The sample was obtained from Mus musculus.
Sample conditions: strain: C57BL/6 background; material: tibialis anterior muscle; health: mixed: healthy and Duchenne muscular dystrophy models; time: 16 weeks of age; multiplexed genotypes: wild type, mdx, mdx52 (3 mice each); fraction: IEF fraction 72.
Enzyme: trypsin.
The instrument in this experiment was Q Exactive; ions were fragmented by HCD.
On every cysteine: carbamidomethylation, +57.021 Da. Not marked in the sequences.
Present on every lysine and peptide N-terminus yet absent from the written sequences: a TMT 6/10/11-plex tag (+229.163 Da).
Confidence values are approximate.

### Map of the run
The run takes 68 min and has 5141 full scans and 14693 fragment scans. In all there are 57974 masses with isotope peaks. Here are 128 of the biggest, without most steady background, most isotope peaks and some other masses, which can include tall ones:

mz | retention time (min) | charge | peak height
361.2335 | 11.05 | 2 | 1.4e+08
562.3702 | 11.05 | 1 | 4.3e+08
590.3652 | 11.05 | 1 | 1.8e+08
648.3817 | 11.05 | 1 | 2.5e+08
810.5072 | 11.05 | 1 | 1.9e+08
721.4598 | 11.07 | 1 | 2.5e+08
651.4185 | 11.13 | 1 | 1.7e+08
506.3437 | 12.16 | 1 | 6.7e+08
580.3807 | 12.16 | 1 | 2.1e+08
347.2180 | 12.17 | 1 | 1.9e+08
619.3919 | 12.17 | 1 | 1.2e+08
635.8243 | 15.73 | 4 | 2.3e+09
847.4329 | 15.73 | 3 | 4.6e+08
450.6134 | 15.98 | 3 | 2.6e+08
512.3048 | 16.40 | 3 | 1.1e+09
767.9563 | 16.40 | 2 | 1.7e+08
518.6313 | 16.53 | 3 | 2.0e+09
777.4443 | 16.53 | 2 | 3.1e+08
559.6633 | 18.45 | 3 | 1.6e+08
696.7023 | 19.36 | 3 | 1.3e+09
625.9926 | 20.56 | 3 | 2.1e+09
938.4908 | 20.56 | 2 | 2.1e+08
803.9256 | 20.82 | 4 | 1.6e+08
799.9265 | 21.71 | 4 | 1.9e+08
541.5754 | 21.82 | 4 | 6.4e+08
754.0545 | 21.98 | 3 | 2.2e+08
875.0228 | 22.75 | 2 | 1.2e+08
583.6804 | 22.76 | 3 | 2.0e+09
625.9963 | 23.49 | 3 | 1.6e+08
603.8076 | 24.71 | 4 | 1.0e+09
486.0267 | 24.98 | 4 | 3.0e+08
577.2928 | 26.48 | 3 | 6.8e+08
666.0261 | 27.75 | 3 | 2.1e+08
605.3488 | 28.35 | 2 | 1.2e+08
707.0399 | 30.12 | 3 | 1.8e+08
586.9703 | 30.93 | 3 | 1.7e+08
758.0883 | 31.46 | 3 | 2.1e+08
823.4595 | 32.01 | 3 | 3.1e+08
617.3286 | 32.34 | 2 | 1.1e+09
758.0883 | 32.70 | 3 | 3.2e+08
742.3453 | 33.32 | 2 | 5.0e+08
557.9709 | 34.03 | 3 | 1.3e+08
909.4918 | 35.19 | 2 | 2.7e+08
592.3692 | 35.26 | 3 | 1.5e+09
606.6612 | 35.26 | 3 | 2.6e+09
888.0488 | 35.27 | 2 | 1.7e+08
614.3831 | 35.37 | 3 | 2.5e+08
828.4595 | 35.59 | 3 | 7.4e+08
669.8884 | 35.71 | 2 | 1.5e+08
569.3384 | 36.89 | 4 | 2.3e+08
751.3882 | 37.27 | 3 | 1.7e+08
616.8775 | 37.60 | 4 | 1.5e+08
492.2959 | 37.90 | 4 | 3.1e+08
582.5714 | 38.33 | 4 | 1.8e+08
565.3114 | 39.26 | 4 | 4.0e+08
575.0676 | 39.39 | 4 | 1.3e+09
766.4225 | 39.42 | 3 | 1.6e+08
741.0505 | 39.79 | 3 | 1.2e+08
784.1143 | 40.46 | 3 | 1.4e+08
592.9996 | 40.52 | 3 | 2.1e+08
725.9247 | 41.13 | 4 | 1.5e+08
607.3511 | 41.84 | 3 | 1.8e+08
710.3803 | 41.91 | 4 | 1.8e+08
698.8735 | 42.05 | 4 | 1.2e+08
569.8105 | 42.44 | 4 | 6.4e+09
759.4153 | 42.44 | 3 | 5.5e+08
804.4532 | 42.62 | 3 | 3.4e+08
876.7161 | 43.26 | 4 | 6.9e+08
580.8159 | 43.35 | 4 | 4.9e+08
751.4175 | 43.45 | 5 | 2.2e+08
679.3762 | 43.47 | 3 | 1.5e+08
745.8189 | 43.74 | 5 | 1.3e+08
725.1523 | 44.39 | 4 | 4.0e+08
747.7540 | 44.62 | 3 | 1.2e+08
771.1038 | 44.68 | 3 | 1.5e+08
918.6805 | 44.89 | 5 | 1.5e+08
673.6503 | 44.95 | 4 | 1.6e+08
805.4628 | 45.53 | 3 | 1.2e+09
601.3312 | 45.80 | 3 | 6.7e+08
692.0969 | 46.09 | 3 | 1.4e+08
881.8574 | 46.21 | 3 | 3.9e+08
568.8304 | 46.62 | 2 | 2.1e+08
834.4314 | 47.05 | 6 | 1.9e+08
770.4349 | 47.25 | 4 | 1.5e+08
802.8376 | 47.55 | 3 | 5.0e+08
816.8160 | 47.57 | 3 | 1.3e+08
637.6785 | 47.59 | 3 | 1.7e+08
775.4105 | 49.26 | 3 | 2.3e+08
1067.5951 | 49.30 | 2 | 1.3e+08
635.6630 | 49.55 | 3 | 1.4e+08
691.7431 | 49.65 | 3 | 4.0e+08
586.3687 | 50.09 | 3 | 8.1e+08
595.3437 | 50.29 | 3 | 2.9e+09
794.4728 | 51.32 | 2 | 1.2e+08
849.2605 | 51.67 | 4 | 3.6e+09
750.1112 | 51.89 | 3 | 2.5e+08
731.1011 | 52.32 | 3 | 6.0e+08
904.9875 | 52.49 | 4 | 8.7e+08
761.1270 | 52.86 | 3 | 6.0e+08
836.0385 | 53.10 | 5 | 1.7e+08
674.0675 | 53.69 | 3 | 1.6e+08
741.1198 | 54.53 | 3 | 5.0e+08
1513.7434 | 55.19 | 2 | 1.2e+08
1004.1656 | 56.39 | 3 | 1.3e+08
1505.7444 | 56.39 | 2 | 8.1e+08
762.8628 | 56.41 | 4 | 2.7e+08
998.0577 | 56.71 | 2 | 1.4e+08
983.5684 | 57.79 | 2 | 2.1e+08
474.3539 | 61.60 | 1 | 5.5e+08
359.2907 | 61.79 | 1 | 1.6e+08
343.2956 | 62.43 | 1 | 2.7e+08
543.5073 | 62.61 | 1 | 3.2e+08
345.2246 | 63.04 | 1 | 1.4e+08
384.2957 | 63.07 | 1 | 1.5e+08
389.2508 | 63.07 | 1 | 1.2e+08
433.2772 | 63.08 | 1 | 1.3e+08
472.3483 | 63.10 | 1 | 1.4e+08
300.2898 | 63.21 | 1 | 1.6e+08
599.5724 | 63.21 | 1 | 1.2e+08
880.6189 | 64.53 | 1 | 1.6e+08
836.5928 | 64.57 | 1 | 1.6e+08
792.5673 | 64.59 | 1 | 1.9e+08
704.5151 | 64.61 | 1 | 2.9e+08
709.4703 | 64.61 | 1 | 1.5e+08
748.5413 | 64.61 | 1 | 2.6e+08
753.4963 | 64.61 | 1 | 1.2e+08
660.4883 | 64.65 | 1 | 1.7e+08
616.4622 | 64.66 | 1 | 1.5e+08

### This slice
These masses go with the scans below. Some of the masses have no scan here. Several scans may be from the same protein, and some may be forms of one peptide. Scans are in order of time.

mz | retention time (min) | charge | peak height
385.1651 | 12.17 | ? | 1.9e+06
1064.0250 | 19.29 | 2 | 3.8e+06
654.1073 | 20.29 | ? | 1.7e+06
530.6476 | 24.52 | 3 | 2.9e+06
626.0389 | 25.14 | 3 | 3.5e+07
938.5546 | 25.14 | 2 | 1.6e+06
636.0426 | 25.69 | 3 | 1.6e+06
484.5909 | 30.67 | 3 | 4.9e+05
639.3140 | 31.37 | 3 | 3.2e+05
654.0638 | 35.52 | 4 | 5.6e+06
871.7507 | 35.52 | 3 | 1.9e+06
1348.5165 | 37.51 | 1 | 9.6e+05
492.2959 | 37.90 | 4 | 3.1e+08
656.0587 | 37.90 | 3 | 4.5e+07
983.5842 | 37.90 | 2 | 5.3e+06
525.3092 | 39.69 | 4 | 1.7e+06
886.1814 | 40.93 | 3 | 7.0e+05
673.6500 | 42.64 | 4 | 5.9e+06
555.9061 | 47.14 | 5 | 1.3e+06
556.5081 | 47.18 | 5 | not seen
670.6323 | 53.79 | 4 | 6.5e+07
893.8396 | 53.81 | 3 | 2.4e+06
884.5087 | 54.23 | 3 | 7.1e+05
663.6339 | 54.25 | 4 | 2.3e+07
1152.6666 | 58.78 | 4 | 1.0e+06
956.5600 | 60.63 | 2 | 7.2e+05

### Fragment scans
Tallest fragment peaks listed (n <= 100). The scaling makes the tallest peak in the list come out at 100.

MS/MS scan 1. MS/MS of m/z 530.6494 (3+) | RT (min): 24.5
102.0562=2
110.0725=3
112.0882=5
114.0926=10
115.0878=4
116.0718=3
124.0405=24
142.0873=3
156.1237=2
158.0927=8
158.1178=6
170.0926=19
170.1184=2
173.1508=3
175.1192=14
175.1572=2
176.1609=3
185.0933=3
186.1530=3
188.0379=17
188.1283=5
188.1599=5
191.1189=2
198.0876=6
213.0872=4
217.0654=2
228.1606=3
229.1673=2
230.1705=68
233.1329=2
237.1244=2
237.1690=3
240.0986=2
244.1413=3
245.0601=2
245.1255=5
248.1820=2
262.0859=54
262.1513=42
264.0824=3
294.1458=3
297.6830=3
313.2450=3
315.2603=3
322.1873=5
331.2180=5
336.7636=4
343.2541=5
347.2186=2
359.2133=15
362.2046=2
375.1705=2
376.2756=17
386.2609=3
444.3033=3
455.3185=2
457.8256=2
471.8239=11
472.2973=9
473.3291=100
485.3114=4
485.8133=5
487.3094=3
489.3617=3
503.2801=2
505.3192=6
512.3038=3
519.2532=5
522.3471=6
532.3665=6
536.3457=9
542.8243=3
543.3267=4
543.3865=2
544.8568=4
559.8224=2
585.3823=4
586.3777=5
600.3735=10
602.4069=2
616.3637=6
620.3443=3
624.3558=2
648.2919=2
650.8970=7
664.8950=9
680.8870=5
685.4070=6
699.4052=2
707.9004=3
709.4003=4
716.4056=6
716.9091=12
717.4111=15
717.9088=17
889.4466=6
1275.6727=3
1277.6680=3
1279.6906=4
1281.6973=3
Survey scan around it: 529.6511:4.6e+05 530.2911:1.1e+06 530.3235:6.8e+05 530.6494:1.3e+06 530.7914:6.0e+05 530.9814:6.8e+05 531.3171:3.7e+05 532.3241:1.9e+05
Matched peaks: 102.0562 -> immonium E, 112.0882 -> immonium R-NH3, 158.0927 -> y1-NH3, 175.1192 -> y1, 230.1705 -> tag ion, 244.1413 -> y2-H2O, 245.1255 -> y2-NH3, 262.1513 -> y2, 331.2180 -> a1, 359.2133 -> b1, 444.3033 -> a2, 471.8239 -> b4 2+, 472.2973 -> b2, 503.2801 -> y6 2+, 519.2532 -> y4, 536.3457 -> b5 2+, 559.8224 -> y7 2+, 585.3823 -> b3, 600.3735 -> b6 2+, 616.3637 -> y8 2+, 648.2919 -> y5, 664.8950 -> b7 2+, 699.4052 -> b8-H2O 2+
Proposed peptide: EILKEQESR
How sure: 99%

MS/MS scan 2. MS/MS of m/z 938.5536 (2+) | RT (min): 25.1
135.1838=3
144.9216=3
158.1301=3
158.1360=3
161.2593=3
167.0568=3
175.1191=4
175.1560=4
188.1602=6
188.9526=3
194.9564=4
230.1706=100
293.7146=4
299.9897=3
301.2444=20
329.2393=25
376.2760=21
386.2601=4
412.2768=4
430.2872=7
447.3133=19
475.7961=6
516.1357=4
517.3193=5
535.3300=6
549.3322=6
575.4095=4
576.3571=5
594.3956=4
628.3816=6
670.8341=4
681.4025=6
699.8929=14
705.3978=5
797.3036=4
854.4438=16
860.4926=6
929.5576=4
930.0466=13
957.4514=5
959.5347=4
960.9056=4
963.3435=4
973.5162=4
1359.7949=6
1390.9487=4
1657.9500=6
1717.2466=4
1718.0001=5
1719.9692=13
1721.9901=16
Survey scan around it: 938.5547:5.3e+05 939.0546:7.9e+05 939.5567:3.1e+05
Matched peaks: 230.1706 -> tag ion, 301.2444 -> a1, 329.2393 -> b1, 376.2760 -> y1, 412.2768 -> b2-H2O, 430.2872 -> b2, 447.3133 -> y2, 517.3193 -> b3, 576.3571 -> y3, 705.3978 -> y4, 929.5576 -> precursor-H2O 2+, 930.0466 -> precursor-NH3 2+, 1359.7949 -> y8
Proposed peptide: VTSPEKAEEAK
How sure: 99%

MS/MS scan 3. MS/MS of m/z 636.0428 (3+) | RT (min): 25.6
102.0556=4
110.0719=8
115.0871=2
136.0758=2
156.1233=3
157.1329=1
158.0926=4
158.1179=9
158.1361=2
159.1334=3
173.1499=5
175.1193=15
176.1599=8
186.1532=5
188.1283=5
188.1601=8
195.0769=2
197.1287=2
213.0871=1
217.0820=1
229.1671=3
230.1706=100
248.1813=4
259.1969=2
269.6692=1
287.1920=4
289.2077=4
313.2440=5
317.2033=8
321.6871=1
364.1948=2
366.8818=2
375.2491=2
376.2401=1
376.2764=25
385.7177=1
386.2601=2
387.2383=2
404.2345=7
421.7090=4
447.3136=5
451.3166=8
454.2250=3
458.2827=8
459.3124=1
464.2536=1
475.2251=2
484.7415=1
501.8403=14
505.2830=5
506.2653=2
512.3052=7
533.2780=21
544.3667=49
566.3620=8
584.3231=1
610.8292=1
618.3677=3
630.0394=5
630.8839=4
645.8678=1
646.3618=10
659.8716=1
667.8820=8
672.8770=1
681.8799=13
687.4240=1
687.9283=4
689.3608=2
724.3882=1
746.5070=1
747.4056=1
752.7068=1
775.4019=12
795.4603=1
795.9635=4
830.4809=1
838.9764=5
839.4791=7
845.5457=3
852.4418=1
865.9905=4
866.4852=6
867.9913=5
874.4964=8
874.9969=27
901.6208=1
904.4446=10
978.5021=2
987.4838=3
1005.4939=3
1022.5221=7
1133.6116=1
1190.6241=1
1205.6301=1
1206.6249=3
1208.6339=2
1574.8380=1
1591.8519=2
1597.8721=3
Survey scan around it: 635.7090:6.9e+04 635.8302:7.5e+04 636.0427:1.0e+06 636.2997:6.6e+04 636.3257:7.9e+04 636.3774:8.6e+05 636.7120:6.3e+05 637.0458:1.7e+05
Matched peaks: 102.0556 -> immonium E, 230.1706 -> tag ion, 289.2077 -> a1, 317.2033 -> b1, 376.2401 -> a2, 376.2764 -> y1, 404.2345 -> b2, 447.3136 -> y2, 451.3166 -> y4 2+, 501.8403 -> y5 2+, 505.2830 -> a3, 533.2780 -> b3, 544.3667 -> y3, 566.3620 -> y6 2+, 618.3677 -> a4, 630.0394 -> precursor-H2O 3+, 630.8839 -> y7 2+, 646.3618 -> b4, 672.8770 -> b8-H2O 2+, 681.8799 -> b8 2+, 687.4240 -> y8 2+, 747.4056 -> a5, 775.4019 -> b5, 795.4603 -> y10 2+, 901.6208 -> y4, 904.4446 -> b6, 987.4838 -> b7-H2O, 1005.4939 -> b7
Proposed peptide: SSEIEETKPAK
How sure: 99%

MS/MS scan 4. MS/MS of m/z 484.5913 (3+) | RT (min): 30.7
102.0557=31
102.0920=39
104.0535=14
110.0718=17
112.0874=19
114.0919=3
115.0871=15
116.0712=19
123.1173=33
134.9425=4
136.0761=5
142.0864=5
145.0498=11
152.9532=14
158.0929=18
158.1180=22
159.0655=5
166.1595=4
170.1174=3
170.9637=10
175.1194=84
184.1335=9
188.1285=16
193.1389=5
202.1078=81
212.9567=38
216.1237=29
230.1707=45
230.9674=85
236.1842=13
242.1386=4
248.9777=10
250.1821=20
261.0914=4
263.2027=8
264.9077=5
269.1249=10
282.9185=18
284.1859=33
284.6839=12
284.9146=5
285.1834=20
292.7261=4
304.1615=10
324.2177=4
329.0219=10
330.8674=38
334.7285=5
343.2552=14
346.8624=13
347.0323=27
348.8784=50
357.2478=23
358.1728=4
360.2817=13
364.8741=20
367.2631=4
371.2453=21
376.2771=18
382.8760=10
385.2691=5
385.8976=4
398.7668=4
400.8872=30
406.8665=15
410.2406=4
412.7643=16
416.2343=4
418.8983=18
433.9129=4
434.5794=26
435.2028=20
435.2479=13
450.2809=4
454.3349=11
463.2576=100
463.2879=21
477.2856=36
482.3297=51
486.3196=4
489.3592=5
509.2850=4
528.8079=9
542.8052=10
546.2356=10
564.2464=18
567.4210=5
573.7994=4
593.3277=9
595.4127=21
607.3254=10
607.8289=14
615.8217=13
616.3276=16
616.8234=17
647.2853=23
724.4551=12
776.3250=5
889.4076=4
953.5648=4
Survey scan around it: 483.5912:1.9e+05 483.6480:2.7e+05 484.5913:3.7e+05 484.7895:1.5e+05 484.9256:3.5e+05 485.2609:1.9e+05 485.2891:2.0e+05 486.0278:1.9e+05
Matched peaks: 102.0557 -> immonium E, 104.0535 -> immonium M, 112.0874 -> immonium R-NH3, 158.0929 -> y1-NH3, 175.1194 -> y1, 230.1707 -> tag ion, 250.1821 -> b2 2+, 304.1615 -> y2, 343.2552 -> b1, 371.2453 -> b4 2+, 435.2028 -> y3, 463.2576 -> precursor-CH4SO 3+, 482.3297 -> b2-NH3, 509.2850 -> b6 2+, 546.2356 -> y4-H2O, 564.2464 -> y4, 595.4127 -> b3-NH3, 647.2853 -> y5-CH4SO, 724.4551 -> b4-NH3, 776.3250 -> y6-CH4SO, 889.4076 -> y7-CH4SO, 953.5648 -> b6-CH4SO
Proposed peptide: LRLEM[+15.9949]EMER
How sure: 99%

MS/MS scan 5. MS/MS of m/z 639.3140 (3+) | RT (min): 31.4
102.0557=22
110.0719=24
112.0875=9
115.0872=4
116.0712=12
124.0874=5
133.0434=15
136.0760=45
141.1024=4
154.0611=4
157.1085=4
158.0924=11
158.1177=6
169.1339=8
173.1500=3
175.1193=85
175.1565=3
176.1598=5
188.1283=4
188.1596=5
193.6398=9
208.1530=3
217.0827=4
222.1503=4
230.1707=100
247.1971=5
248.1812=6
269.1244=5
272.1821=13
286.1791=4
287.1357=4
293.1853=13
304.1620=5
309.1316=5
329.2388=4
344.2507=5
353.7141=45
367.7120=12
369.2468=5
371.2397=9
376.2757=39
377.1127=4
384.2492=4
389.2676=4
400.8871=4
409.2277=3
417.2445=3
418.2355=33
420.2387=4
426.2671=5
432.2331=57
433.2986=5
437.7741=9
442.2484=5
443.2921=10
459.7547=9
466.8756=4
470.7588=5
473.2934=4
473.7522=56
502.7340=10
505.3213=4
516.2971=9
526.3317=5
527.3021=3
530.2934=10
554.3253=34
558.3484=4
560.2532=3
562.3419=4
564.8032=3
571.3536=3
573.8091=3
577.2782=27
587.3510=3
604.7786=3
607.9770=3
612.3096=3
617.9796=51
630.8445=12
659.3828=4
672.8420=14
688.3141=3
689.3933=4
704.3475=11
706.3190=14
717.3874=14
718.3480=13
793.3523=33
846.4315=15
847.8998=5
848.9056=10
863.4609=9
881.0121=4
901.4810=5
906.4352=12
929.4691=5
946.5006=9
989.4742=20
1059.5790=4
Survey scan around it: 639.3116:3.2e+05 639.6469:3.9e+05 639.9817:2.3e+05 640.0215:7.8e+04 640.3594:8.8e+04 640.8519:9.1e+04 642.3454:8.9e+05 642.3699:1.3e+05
Matched peaks: 102.0557 -> immonium E, 112.0875 -> immonium R-NH3, 133.0434 -> immonium C(cam), 136.0760 -> immonium Y, 157.1085 -> y1-H2O, 158.0924 -> y1-NH3, 175.1193 -> y1, 193.6398 -> b1 2+, 222.1503 -> b2 2+, 230.1707 -> tag ion, 286.1791 -> b3 2+, 287.1357 -> y2-NH3, 304.1620 -> y2, 367.7120 -> b4 2+, 377.1127 -> int(SEC), 417.2445 -> y3, 426.2671 -> b2-NH3, 432.2331 -> b5 2+, 443.2921 -> b2, 554.3253 -> b3-NH3, 560.2532 -> y4-NH3, 571.3536 -> b3, 577.2782 -> y4, 617.9796 -> precursor-CH4SO 3+, 688.3141 -> y5-H2O, 706.3190 -> y5, 717.3874 -> b4-NH3, 793.3523 -> y6, 846.4315 -> b5-NH3, 863.4609 -> b5, 906.4352 -> y7, 946.5006 -> b6-CH4SO, 989.4742 -> y8-CH4SO, 1059.5790 -> b7-CH4SO
Proposed peptide: RGQYEM[+15.9949]LSECLER
How sure: 99%

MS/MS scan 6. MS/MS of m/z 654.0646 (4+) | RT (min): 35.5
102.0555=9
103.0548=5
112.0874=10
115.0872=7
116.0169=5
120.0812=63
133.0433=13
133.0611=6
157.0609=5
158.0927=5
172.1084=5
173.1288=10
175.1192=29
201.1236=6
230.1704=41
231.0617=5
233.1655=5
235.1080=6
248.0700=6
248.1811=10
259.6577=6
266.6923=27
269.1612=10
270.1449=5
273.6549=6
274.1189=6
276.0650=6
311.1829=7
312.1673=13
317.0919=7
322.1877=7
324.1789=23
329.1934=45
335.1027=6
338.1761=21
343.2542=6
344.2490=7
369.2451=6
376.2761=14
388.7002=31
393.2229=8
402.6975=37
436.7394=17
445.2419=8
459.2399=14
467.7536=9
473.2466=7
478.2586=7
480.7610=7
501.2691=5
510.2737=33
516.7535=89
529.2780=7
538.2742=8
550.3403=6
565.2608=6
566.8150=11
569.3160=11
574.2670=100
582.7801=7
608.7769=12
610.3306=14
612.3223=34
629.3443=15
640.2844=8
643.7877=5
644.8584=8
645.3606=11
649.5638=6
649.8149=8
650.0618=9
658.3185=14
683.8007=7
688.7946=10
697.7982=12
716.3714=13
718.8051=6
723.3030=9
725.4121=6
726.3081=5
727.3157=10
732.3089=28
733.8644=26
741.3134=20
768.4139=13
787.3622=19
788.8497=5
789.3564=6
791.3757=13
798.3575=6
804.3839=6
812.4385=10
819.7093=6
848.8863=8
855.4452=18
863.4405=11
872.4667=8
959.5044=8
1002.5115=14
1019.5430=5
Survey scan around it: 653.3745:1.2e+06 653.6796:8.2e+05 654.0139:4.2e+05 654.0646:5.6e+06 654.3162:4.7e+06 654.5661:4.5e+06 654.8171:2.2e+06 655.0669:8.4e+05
Matched peaks: 102.0555 -> immonium E, 112.0874 -> immonium R-NH3, 120.0812 -> immonium F, 133.0433 -> immonium C(cam), 158.0927 -> y1-NH3, 173.1288 -> int(SI-CO), 175.1192 -> y1, 201.1236 -> int(SI), 230.1704 -> tag ion, 231.0617 -> int(DD), 235.1080 -> int(FS), 248.0700 -> int(CS), 273.6549 -> b2 2+, 276.0650 -> int(DC), 311.1829 -> y3-H2O, 312.1673 -> y3-NH3, 317.0919 -> int(CSS-H2O), 329.1934 -> y3, 335.1027 -> int(CSS), 338.1761 -> b3 2+, 393.2229 -> y8 2+, 402.6975 -> b4 2+, 436.7394 -> y9 2+, 459.2399 -> b5 2+, 501.2691 -> y10-H2O 2+, 510.2737 -> y10 2+, 516.7535 -> b6 2+, 529.2780 -> b2-NH3, 565.2608 -> b7-H2O 2+, 566.8150 -> y11 2+, 574.2670 -> b7 2+, 610.3306 -> y12 2+, 612.3223 -> y6-NH3, 629.3443 -> y6, 649.5638 -> precursor-H2O 4+, 649.8149 -> precursor-H2O 4+ iso1, 650.0618 -> precursor-H2O 4+ iso2, 658.3185 -> b3-NH3, 688.7946 -> b9-H2O 2+, 697.7982 -> b9 2+, 732.3089 -> b10-H2O 2+, 733.8644 -> y14 2+, 741.3134 -> b10 2+, 768.4139 -> y8-NH3, 787.3622 -> b4-NH3, 788.8497 -> b11-H2O 2+, 789.3564 -> b11-H2O 2+ iso1, 791.3757 -> y15 2+, 804.3839 -> b4, 848.8863 -> y16 2+, 855.4452 -> y9-NH3, 872.4667 -> y9, 1002.5115 -> y10-NH3, 1019.5430 -> y10
Proposed peptide: RCEELDDCSSIFSGVGSRPGR
How sure: 99%

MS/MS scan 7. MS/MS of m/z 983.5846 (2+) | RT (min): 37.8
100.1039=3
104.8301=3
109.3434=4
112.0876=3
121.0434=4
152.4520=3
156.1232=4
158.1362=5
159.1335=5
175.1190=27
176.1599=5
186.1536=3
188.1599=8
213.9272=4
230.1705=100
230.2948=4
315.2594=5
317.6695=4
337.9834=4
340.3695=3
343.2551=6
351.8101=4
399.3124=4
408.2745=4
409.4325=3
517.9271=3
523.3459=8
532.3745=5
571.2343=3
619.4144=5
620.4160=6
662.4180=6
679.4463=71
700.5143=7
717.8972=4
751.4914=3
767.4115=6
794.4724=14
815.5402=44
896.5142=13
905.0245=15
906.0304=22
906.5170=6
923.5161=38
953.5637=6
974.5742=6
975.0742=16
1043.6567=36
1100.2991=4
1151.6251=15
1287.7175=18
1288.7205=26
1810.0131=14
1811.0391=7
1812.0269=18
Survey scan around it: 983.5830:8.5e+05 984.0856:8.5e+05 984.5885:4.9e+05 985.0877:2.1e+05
Matched peaks: 112.0876 -> immonium R-NH3, 175.1190 -> y1, 230.1705 -> tag ion, 315.2594 -> a1, 343.2551 -> b1, 532.3745 -> y2, 662.4180 -> y3-NH3, 679.4463 -> y3, 700.5143 -> b2, 717.8972 -> b8 2+, 794.4724 -> y4, 815.5402 -> b3, 923.5161 -> y5, 974.5742 -> precursor-H2O 2+, 975.0742 -> precursor-NH3 2+, 1043.6567 -> b5, 1151.6251 -> y7, 1287.7175 -> b7, 1288.7205 -> b7 iso1
Proposed peptide: LKDIDEDFKR
How sure: 99%

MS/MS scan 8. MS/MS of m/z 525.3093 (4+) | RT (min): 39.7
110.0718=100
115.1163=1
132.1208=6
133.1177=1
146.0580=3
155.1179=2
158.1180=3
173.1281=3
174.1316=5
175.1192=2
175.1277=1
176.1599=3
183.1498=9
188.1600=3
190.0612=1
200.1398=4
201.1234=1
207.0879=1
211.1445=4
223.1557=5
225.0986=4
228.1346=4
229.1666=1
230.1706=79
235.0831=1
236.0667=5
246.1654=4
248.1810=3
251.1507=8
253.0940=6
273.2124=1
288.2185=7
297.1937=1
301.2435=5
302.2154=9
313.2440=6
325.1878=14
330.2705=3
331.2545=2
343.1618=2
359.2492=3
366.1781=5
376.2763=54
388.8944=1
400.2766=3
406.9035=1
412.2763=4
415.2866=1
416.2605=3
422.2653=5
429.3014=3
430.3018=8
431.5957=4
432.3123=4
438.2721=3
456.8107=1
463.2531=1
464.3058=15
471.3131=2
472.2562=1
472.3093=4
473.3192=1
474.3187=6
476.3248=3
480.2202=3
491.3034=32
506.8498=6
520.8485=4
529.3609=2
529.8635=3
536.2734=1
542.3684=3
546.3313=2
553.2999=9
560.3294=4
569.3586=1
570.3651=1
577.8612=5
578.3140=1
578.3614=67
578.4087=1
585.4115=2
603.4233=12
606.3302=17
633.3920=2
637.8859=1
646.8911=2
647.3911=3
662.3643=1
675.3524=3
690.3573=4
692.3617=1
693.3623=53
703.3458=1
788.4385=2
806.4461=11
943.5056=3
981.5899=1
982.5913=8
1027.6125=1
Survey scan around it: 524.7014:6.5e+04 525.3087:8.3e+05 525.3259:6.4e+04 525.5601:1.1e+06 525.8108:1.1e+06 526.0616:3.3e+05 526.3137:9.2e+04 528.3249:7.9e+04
Matched peaks: 110.0718 -> immonium H, 173.1281 -> int(LS-CO), 200.1398 -> int(LN-CO), 201.1234 -> int(LS), 223.1557 -> int(HL-CO), 225.0986 -> int(DH-CO), 228.1346 -> int(LN), 230.1706 -> tag ion, 251.1507 -> int(HL), 253.0940 -> int(DH), 343.1618 -> int(NID), 359.2492 -> y1-NH3, 366.1781 -> int(IDH), 376.2763 -> y1, 431.5957 -> b7 3+, 463.2531 -> y6-H2O 2+, 464.3058 -> b4 2+, 472.2562 -> y6 2+, 480.2202 -> int(NIDH), 491.3034 -> y2, 520.8485 -> b5 2+, 569.3586 -> b6-H2O 2+, 578.3614 -> b6 2+, 606.3302 -> y3, 637.8859 -> b7-H2O 2+, 646.8911 -> b7 2+, 675.3524 -> y4-H2O, 693.3623 -> y4, 788.4385 -> y5-H2O, 806.4461 -> y5, 943.5056 -> y6
Proposed peptide: KP[+15.9949]LNIDHLSDDK
How sure: 70%
Runners-up: something unlisted - 30%

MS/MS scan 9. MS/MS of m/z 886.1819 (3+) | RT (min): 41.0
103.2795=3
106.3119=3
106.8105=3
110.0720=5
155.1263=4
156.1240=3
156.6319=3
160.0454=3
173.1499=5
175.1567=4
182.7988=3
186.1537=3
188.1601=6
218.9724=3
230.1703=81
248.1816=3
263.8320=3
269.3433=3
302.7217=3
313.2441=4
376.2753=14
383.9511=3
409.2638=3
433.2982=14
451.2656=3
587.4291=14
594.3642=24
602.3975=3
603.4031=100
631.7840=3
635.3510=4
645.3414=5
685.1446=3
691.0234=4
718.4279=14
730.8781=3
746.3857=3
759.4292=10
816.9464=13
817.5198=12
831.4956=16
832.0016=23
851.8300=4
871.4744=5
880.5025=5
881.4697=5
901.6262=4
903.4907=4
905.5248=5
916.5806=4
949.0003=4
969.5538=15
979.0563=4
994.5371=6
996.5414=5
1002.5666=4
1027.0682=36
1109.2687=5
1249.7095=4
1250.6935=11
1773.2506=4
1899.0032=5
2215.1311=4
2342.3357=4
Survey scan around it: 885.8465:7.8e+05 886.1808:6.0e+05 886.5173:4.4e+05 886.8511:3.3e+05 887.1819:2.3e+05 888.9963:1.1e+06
Matched peaks: 230.1703 -> tag ion, 376.2753 -> y1, 409.2638 -> b3 2+, 433.2982 -> y2, 587.4291 -> b1, 603.4031 -> y4, 718.4279 -> y5, 817.5198 -> b3, 831.4956 -> b8 2+, 832.0016 -> b8 2+ iso1, 916.5806 -> b4, 969.5538 -> b10 2+, 994.5371 -> y7, 1027.0682 -> b11 2+
Proposed peptide: KTEVLCKDFEDGIGK at M+1
How sure: 99%

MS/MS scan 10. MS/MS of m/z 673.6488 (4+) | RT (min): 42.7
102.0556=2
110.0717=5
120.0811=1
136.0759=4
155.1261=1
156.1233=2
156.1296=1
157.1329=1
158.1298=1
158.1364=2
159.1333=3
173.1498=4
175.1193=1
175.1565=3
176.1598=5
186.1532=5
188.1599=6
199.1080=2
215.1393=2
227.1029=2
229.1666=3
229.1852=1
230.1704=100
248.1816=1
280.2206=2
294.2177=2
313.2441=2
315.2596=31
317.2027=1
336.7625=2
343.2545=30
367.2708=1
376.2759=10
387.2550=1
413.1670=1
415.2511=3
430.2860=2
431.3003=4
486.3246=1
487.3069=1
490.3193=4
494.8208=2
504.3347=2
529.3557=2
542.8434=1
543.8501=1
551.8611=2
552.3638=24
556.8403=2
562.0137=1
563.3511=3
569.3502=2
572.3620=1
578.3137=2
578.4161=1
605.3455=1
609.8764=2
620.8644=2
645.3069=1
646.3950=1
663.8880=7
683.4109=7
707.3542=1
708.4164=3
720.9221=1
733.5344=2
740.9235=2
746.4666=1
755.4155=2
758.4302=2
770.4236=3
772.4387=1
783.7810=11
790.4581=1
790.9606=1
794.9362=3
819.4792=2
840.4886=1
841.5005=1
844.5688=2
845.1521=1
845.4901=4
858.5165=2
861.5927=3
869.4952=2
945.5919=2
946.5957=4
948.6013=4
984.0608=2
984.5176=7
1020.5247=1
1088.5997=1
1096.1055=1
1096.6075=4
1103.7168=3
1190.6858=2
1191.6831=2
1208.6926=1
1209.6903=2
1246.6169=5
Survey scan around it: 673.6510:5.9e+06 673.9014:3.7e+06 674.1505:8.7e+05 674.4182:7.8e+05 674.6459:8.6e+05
Matched peaks: no ion series assigned
Proposed peptide: no confident match

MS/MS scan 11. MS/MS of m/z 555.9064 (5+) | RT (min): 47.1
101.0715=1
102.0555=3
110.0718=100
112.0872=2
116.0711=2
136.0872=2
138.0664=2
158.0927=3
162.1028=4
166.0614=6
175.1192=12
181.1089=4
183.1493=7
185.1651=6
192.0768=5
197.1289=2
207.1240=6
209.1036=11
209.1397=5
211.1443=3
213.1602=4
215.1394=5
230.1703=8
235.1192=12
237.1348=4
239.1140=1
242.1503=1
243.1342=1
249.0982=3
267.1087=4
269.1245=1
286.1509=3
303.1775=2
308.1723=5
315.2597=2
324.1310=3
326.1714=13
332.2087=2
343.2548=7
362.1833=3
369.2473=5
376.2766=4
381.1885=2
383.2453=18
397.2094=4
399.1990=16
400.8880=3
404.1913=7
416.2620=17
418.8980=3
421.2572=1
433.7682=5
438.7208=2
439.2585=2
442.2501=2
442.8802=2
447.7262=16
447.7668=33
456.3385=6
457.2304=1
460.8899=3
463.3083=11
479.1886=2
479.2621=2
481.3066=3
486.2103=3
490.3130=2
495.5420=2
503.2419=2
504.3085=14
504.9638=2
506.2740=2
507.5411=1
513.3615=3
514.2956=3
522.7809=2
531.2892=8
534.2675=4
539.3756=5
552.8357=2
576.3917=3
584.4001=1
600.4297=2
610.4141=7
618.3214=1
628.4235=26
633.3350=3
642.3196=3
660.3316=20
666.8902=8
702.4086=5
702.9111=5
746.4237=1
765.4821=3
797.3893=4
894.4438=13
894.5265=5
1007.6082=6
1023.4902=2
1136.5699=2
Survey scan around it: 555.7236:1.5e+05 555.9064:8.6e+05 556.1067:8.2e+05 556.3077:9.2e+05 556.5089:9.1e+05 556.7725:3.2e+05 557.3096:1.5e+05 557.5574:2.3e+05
Matched peaks: 101.0715 -> immonium Q, 102.0555 -> immonium E, 110.0718 -> immonium H, 112.0872 -> immonium R-NH3, 158.0927 -> y1-NH3, 175.1192 -> y1, 181.1089 -> int(AH-CO), 183.1493 -> int(LP-CO), 185.1651 -> int(VL-CO), 197.1289 -> int(LT-H2O), 207.1240 -> int(PH-CO), 209.1036 -> int(AH), 209.1397 -> int(HV-CO), 211.1443 -> int(LP), 213.1602 -> int(VL), 215.1394 -> int(LT), 230.1703 -> tag ion, 235.1192 -> int(PH), 237.1348 -> int(HV), 239.1140 -> int(HE-CO), 242.1503 -> int(LQ), 243.1342 -> int(EL), 249.0982 -> int(HE-H2O), 267.1087 -> int(HE), 286.1509 -> y2-NH3, 303.1775 -> y2, 308.1723 -> int(AHV), 315.2597 -> a1, 324.1310 -> int(DAH), 326.1714 -> int(PLD), 343.2548 -> b1, 383.2453 -> b5 2+, 397.2094 -> int(PLDA), 399.1990 -> y6 2+, 416.2620 -> y3, 421.2572 -> int(AHVL), 438.7208 -> y7-H2O 2+, 439.2585 -> int(LPLD), 447.7262 -> y7 2+, 447.7668 -> b6 2+, 456.3385 -> b2, 479.1886 -> int(PHED), 479.2621 -> int(HVLE), 503.2419 -> y8-H2O 2+, 504.3085 -> b7 2+, 514.2956 -> b12 3+, 531.2892 -> y4, 534.2675 -> int(PLDAH), 539.3756 -> b3-H2O, 552.8357 -> b8 2+, 600.4297 -> a4, 610.4141 -> b4-H2O, 618.3214 -> y10 2+, 628.4235 -> b4, 633.3350 -> int(PLDAHV), 642.3196 -> y5-H2O, 660.3316 -> y5, 666.8902 -> b10 2+, 702.4086 -> b11 2+, 702.9111 -> b11 2+ iso1, 765.4821 -> b5, 797.3893 -> y6, 894.4438 -> y7, 894.5265 -> b6, 1007.6082 -> b7, 1023.4902 -> y8, 1136.5699 -> y9
Proposed peptide: LLTAHELPLDAHVLEPHEDLQR
How sure: 99%

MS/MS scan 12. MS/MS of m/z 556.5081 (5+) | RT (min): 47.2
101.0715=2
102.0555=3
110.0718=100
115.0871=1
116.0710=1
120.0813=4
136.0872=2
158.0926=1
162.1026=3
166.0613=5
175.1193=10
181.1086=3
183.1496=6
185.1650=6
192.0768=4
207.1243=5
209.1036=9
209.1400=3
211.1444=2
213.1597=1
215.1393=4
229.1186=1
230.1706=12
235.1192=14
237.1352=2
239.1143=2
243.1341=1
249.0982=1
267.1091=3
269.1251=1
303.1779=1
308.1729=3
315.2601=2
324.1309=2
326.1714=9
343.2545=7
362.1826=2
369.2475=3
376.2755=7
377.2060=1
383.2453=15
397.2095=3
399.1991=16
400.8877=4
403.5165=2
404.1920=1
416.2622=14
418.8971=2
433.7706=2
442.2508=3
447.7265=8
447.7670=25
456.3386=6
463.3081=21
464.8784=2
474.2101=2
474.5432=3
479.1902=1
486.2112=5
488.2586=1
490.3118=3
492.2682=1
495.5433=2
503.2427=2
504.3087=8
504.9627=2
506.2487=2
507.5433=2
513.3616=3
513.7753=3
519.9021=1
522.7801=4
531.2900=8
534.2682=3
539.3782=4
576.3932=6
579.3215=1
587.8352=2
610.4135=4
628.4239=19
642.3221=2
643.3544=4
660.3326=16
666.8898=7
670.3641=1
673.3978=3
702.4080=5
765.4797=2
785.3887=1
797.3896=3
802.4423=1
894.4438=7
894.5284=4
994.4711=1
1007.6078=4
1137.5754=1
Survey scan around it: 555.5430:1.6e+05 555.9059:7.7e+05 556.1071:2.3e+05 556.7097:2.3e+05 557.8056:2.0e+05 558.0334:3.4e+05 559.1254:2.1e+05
Matched peaks: 101.0715 -> immonium Q, 102.0555 -> immonium E, 110.0718 -> immonium H, 158.0926 -> y1-NH3, 175.1193 -> y1, 181.1086 -> int(AH-CO), 183.1496 -> int(LP-CO), 185.1650 -> int(VL-CO), 207.1243 -> int(PH-CO), 209.1036 -> int(AH), 209.1400 -> int(HV-CO), 211.1444 -> int(LP), 213.1597 -> int(VL), 215.1393 -> int(LT), 229.1186 -> int(LD), 230.1706 -> tag ion, 235.1192 -> int(PH), 237.1352 -> int(HV), 239.1143 -> int(HE-CO), 243.1341 -> int(EL), 249.0982 -> int(HE-H2O), 267.1091 -> int(HE), 303.1779 -> y2, 308.1729 -> int(AHV), 315.2601 -> a1, 324.1309 -> int(DAH), 326.1714 -> int(PLD), 343.2545 -> b1, 383.2453 -> b5 2+, 397.2095 -> int(PLDA), 399.1991 -> y6 2+, 416.2622 -> y3, 447.7265 -> y7 2+, 447.7670 -> b6 2+, 456.3386 -> b2, 479.1902 -> int(PHED), 503.2427 -> y8-H2O 2+, 504.3087 -> b7 2+, 531.2900 -> y4, 534.2682 -> int(PLDAH), 539.3782 -> b3-H2O, 610.4135 -> b4-H2O, 628.4239 -> b4, 642.3221 -> y5-H2O, 660.3326 -> y5, 666.8898 -> b10 2+, 702.4080 -> b11 2+, 765.4797 -> b5, 797.3896 -> y6, 894.4438 -> y7, 894.5284 -> b6, 1007.6078 -> b7
Proposed peptide: LLTAHELPLDAHVLEPHEDLQR at M+3
How sure: 99%

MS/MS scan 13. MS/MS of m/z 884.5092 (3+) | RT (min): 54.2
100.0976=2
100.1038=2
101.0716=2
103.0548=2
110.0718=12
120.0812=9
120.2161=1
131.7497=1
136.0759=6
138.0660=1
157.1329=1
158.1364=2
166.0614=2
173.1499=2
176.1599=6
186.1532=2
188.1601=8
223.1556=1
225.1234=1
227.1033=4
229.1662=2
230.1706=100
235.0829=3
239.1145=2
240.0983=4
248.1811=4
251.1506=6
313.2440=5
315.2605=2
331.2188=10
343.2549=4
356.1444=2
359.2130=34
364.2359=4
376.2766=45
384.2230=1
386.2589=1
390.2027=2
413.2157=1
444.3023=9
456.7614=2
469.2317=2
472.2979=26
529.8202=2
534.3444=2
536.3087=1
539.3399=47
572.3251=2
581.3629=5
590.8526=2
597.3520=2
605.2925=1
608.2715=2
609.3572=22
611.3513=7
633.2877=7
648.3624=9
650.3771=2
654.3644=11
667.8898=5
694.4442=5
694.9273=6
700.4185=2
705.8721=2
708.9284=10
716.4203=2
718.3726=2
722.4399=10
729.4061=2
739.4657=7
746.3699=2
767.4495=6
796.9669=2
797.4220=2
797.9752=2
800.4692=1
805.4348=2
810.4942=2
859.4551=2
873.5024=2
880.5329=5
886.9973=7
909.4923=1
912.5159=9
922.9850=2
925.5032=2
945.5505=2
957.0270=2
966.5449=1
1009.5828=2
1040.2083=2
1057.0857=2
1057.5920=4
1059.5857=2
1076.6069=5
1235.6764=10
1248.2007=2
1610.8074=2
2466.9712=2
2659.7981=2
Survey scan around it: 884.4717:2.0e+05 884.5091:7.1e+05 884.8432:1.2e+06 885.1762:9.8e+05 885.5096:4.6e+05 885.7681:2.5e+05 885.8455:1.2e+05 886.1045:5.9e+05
Matched peaks: 110.0718 -> immonium H, 120.0812 -> immonium F, 136.0759 -> immonium Y, 223.1556 -> int(IH-CO), 227.1033 -> int(PE), 230.1706 -> tag ion, 251.1506 -> int(IH), 331.2188 -> a1, 356.1444 -> int(PEE), 359.2130 -> b1, 364.2359 -> int(IHL), 376.2766 -> y1, 444.3023 -> a2, 456.7614 -> b5 2+, 469.2317 -> int(PEEL), 472.2979 -> b2, 539.3399 -> y2, 581.3629 -> a3, 609.3572 -> b3, 654.3644 -> y3, 694.4442 -> a4, 700.4185 -> b7-NH3 2+, 708.9284 -> b7 2+, 722.4399 -> b4, 767.4495 -> y4, 796.9669 -> y9 2+, 880.5329 -> y5, 912.5159 -> b5, 957.0270 -> y11-NH3 2+, 1009.5828 -> y6, 1057.0857 -> b13 2+, 1059.5857 -> b6, 1235.6764 -> y8
Proposed peptide: EIHLW[+3.9949]FKPEELIDYK
How sure: 90%

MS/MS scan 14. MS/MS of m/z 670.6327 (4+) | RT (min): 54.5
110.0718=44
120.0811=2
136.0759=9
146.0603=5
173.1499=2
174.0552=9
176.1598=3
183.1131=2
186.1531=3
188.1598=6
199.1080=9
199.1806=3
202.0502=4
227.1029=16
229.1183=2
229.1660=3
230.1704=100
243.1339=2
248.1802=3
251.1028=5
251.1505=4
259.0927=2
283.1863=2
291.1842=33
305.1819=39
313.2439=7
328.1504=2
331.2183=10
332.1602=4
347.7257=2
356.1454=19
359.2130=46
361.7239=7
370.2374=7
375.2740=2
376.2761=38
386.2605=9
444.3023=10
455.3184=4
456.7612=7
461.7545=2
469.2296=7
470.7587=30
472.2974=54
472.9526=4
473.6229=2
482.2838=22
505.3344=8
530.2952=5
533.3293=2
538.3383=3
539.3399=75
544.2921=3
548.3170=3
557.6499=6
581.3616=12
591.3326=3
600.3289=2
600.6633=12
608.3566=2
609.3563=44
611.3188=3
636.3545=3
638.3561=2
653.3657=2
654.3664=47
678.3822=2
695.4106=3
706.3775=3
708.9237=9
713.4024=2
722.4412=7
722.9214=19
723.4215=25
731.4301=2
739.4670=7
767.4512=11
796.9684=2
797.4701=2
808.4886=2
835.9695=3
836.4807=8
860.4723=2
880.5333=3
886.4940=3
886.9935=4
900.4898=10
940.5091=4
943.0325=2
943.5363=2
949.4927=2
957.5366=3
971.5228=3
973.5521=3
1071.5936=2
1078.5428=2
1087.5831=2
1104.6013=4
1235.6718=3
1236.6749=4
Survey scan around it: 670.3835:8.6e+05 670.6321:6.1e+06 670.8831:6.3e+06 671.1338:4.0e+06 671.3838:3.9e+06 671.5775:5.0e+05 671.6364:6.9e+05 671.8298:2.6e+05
Relative to scan 13, the neutral mass is about 28.00 Da heavier. Recurring here: that scan's b4, y1, y2, y3, y4, y5, y8 and y9 2+. Moved by the same mass, divided by the ion's charge: scan 13's b5 to 940.5091, b5 2+ to 470.7587, b6 to 1087.5831, b7 2+ to 722.9214.
Matched peaks: 110.0718 -> immonium H, 120.0811 -> immonium F, 136.0759 -> immonium Y, 199.1080 -> int(PE-CO), 227.1029 -> int(PE), 229.1183 -> int(ID), 230.1704 -> tag ion, 243.1339 -> int(EL), 251.1505 -> int(IH), 259.0927 -> int(EE), 305.1819 -> b3 2+, 331.2183 -> a1, 332.1602 -> int(LW[+31.9898]), 356.1454 -> int(PEE), 359.2130 -> b1, 361.7239 -> b4 2+, 376.2761 -> y1, 444.3023 -> a2, 455.3184 -> int(KP), 461.7545 -> b5-H2O 2+, 469.2296 -> int(PEEL), 470.7587 -> b5 2+, 472.2974 -> b2, 482.2838 -> b7 3+, 505.3344 -> int(FK), 539.3399 -> y2, 544.2921 -> b6 2+, 557.6499 -> b9 3+, 581.3616 -> a3, 600.6633 -> b10 3+, 609.3563 -> b3, 636.3545 -> y3-H2O, 638.3561 -> b11 3+, 653.3657 -> y11 3+, 654.3664 -> y3, 713.4024 -> int(KPEE), 722.4412 -> b4, 722.9214 -> b7 2+, 723.4215 -> b7 2+ iso1, 731.4301 -> int(FKPE), 767.4512 -> y4, 796.9684 -> y9 2+, 797.4701 -> y9 2+ iso1, 835.9695 -> b9 2+, 880.5333 -> y5, 900.4898 -> b10 2+, 940.5091 -> b5, 1087.5831 -> b6, 1104.6013 -> y13 2+, 1235.6718 -> y8, 1236.6749 -> y8 iso1
Proposed peptide: EIHLW[+31.9898]FKPEELIDYK
How sure: 90%

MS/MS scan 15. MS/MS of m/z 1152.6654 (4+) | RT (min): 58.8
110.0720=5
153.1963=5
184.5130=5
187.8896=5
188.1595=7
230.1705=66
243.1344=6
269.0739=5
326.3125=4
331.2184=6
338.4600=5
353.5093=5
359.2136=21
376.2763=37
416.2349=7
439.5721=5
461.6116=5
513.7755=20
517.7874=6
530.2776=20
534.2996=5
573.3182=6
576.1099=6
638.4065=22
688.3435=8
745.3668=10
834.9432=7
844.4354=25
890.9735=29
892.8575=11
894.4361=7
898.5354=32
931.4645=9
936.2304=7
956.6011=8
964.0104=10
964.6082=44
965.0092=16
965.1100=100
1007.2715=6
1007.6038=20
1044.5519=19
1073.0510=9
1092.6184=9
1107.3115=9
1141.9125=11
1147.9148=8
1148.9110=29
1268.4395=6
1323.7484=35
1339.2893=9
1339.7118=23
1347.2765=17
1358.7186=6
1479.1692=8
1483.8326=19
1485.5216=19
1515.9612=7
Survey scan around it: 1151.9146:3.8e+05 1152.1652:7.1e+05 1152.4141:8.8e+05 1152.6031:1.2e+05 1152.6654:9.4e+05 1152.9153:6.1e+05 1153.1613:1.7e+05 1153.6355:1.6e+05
Matched peaks: 230.1705 -> tag ion, 331.2184 -> a1, 359.2136 -> b1, 376.2763 -> y1, 416.2349 -> b2, 530.2776 -> b3, 638.4065 -> y3, 688.3435 -> b5, 745.3668 -> b6, 844.4354 -> b7, 931.4645 -> b8, 964.6082 -> y12 2+, 965.1100 -> y12 2+ iso1, 1007.2715 -> y22 3+, 1007.6038 -> y22 3+ iso1, 1044.5519 -> b9, 1339.7118 -> b12-H2O
Proposed peptide: EGNASGVSLLEALDTILPPTRPTDKPLRLPLQDVYK at M+3
How sure: 70%
Runners-up: EGNASGVSLLEALDTILPPTRPTDKPLRLPLQ[+0.9840]DVYK at M+2 - 15%
The 1 Da shift has two readings: isotope or deamidation.

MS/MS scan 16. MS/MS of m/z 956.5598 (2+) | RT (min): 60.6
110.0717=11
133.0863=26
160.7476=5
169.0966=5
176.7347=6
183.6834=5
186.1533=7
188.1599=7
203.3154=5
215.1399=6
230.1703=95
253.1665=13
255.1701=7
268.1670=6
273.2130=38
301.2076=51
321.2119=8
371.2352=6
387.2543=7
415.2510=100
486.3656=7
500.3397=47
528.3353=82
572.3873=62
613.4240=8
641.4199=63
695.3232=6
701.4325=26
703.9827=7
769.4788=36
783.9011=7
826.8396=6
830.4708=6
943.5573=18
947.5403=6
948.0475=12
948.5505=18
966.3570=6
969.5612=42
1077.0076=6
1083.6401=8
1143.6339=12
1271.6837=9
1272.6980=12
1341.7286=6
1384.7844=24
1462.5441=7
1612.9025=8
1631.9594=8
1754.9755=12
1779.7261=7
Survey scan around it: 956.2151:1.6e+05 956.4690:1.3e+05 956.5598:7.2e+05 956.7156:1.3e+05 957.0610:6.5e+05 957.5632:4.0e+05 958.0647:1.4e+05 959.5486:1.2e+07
Matched peaks: no ion series assigned
Proposed peptide: no confident match

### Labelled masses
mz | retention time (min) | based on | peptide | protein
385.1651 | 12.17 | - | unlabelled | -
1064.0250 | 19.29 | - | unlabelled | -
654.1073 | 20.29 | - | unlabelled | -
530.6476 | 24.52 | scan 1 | EILKEQESR | Park7
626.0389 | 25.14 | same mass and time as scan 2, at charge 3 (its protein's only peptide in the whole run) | VTSPEKAEEAK | Arpp19 (rests on one peptide)
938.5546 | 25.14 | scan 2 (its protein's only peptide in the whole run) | VTSPEKAEEAK | Arpp19 (rests on one peptide)
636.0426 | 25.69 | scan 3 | SSEIEETKPAK | Ndufa9
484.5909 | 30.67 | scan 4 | LRLEM[+15.9949]EMER | Myo18a
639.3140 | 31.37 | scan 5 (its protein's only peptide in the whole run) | RGQYEM[+15.9949]LSECLER | Ttc7b (rests on one peptide)
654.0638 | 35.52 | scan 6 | RCEELDDCSSIFSGVGSRPGR | Myo18a
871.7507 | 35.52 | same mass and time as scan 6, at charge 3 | RCEELDDCSSIFSGVGSRPGR | Myo18a
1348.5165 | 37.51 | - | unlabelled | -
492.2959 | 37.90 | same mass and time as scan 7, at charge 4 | LKDIDEDFKR | Atl2
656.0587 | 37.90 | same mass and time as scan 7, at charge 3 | LKDIDEDFKR | Atl2
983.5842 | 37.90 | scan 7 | LKDIDEDFKR | Atl2
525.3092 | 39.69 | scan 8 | KP[+15.9949]LNIDHLSDDK (uncertain) | Tnnt3, if the peptide is right
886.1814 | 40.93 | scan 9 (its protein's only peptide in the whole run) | KTEVLCKDFEDGIGK at M+1 | Cpt2 (rests on one peptide)
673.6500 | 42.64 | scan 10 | unlabelled | -
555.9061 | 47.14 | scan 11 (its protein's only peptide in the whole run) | LLTAHELPLDAHVLEPHEDLQR | Cactin (rests on one peptide)
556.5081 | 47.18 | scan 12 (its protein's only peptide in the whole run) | LLTAHELPLDAHVLEPHEDLQR at M+3 | Cactin (rests on one peptide)
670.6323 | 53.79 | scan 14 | EIHLW[+31.9898]FKPEELIDYK | Nme2
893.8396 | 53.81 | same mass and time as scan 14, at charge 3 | EIHLW[+31.9898]FKPEELIDYK | Nme2
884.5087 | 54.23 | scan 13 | EIHLW[+3.9949]FKPEELIDYK | Nme2
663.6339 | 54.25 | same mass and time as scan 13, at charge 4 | EIHLW[+3.9949]FKPEELIDYK | Nme2
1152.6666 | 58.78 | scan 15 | EGNASGVSLLEALDTILPPTRPTDKPLRLPLQDVYK at M+3 (uncertain) | Eef1a2
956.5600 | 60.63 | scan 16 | unlabelled | -

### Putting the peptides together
- Scans 4 and 6: 2 peptides of Unconventional myosin-XVIIIa (Myo18a, A0A4Y5WWJ7). These scans cover residues 1540-1548 and 2052-2072 of its 2409 residues.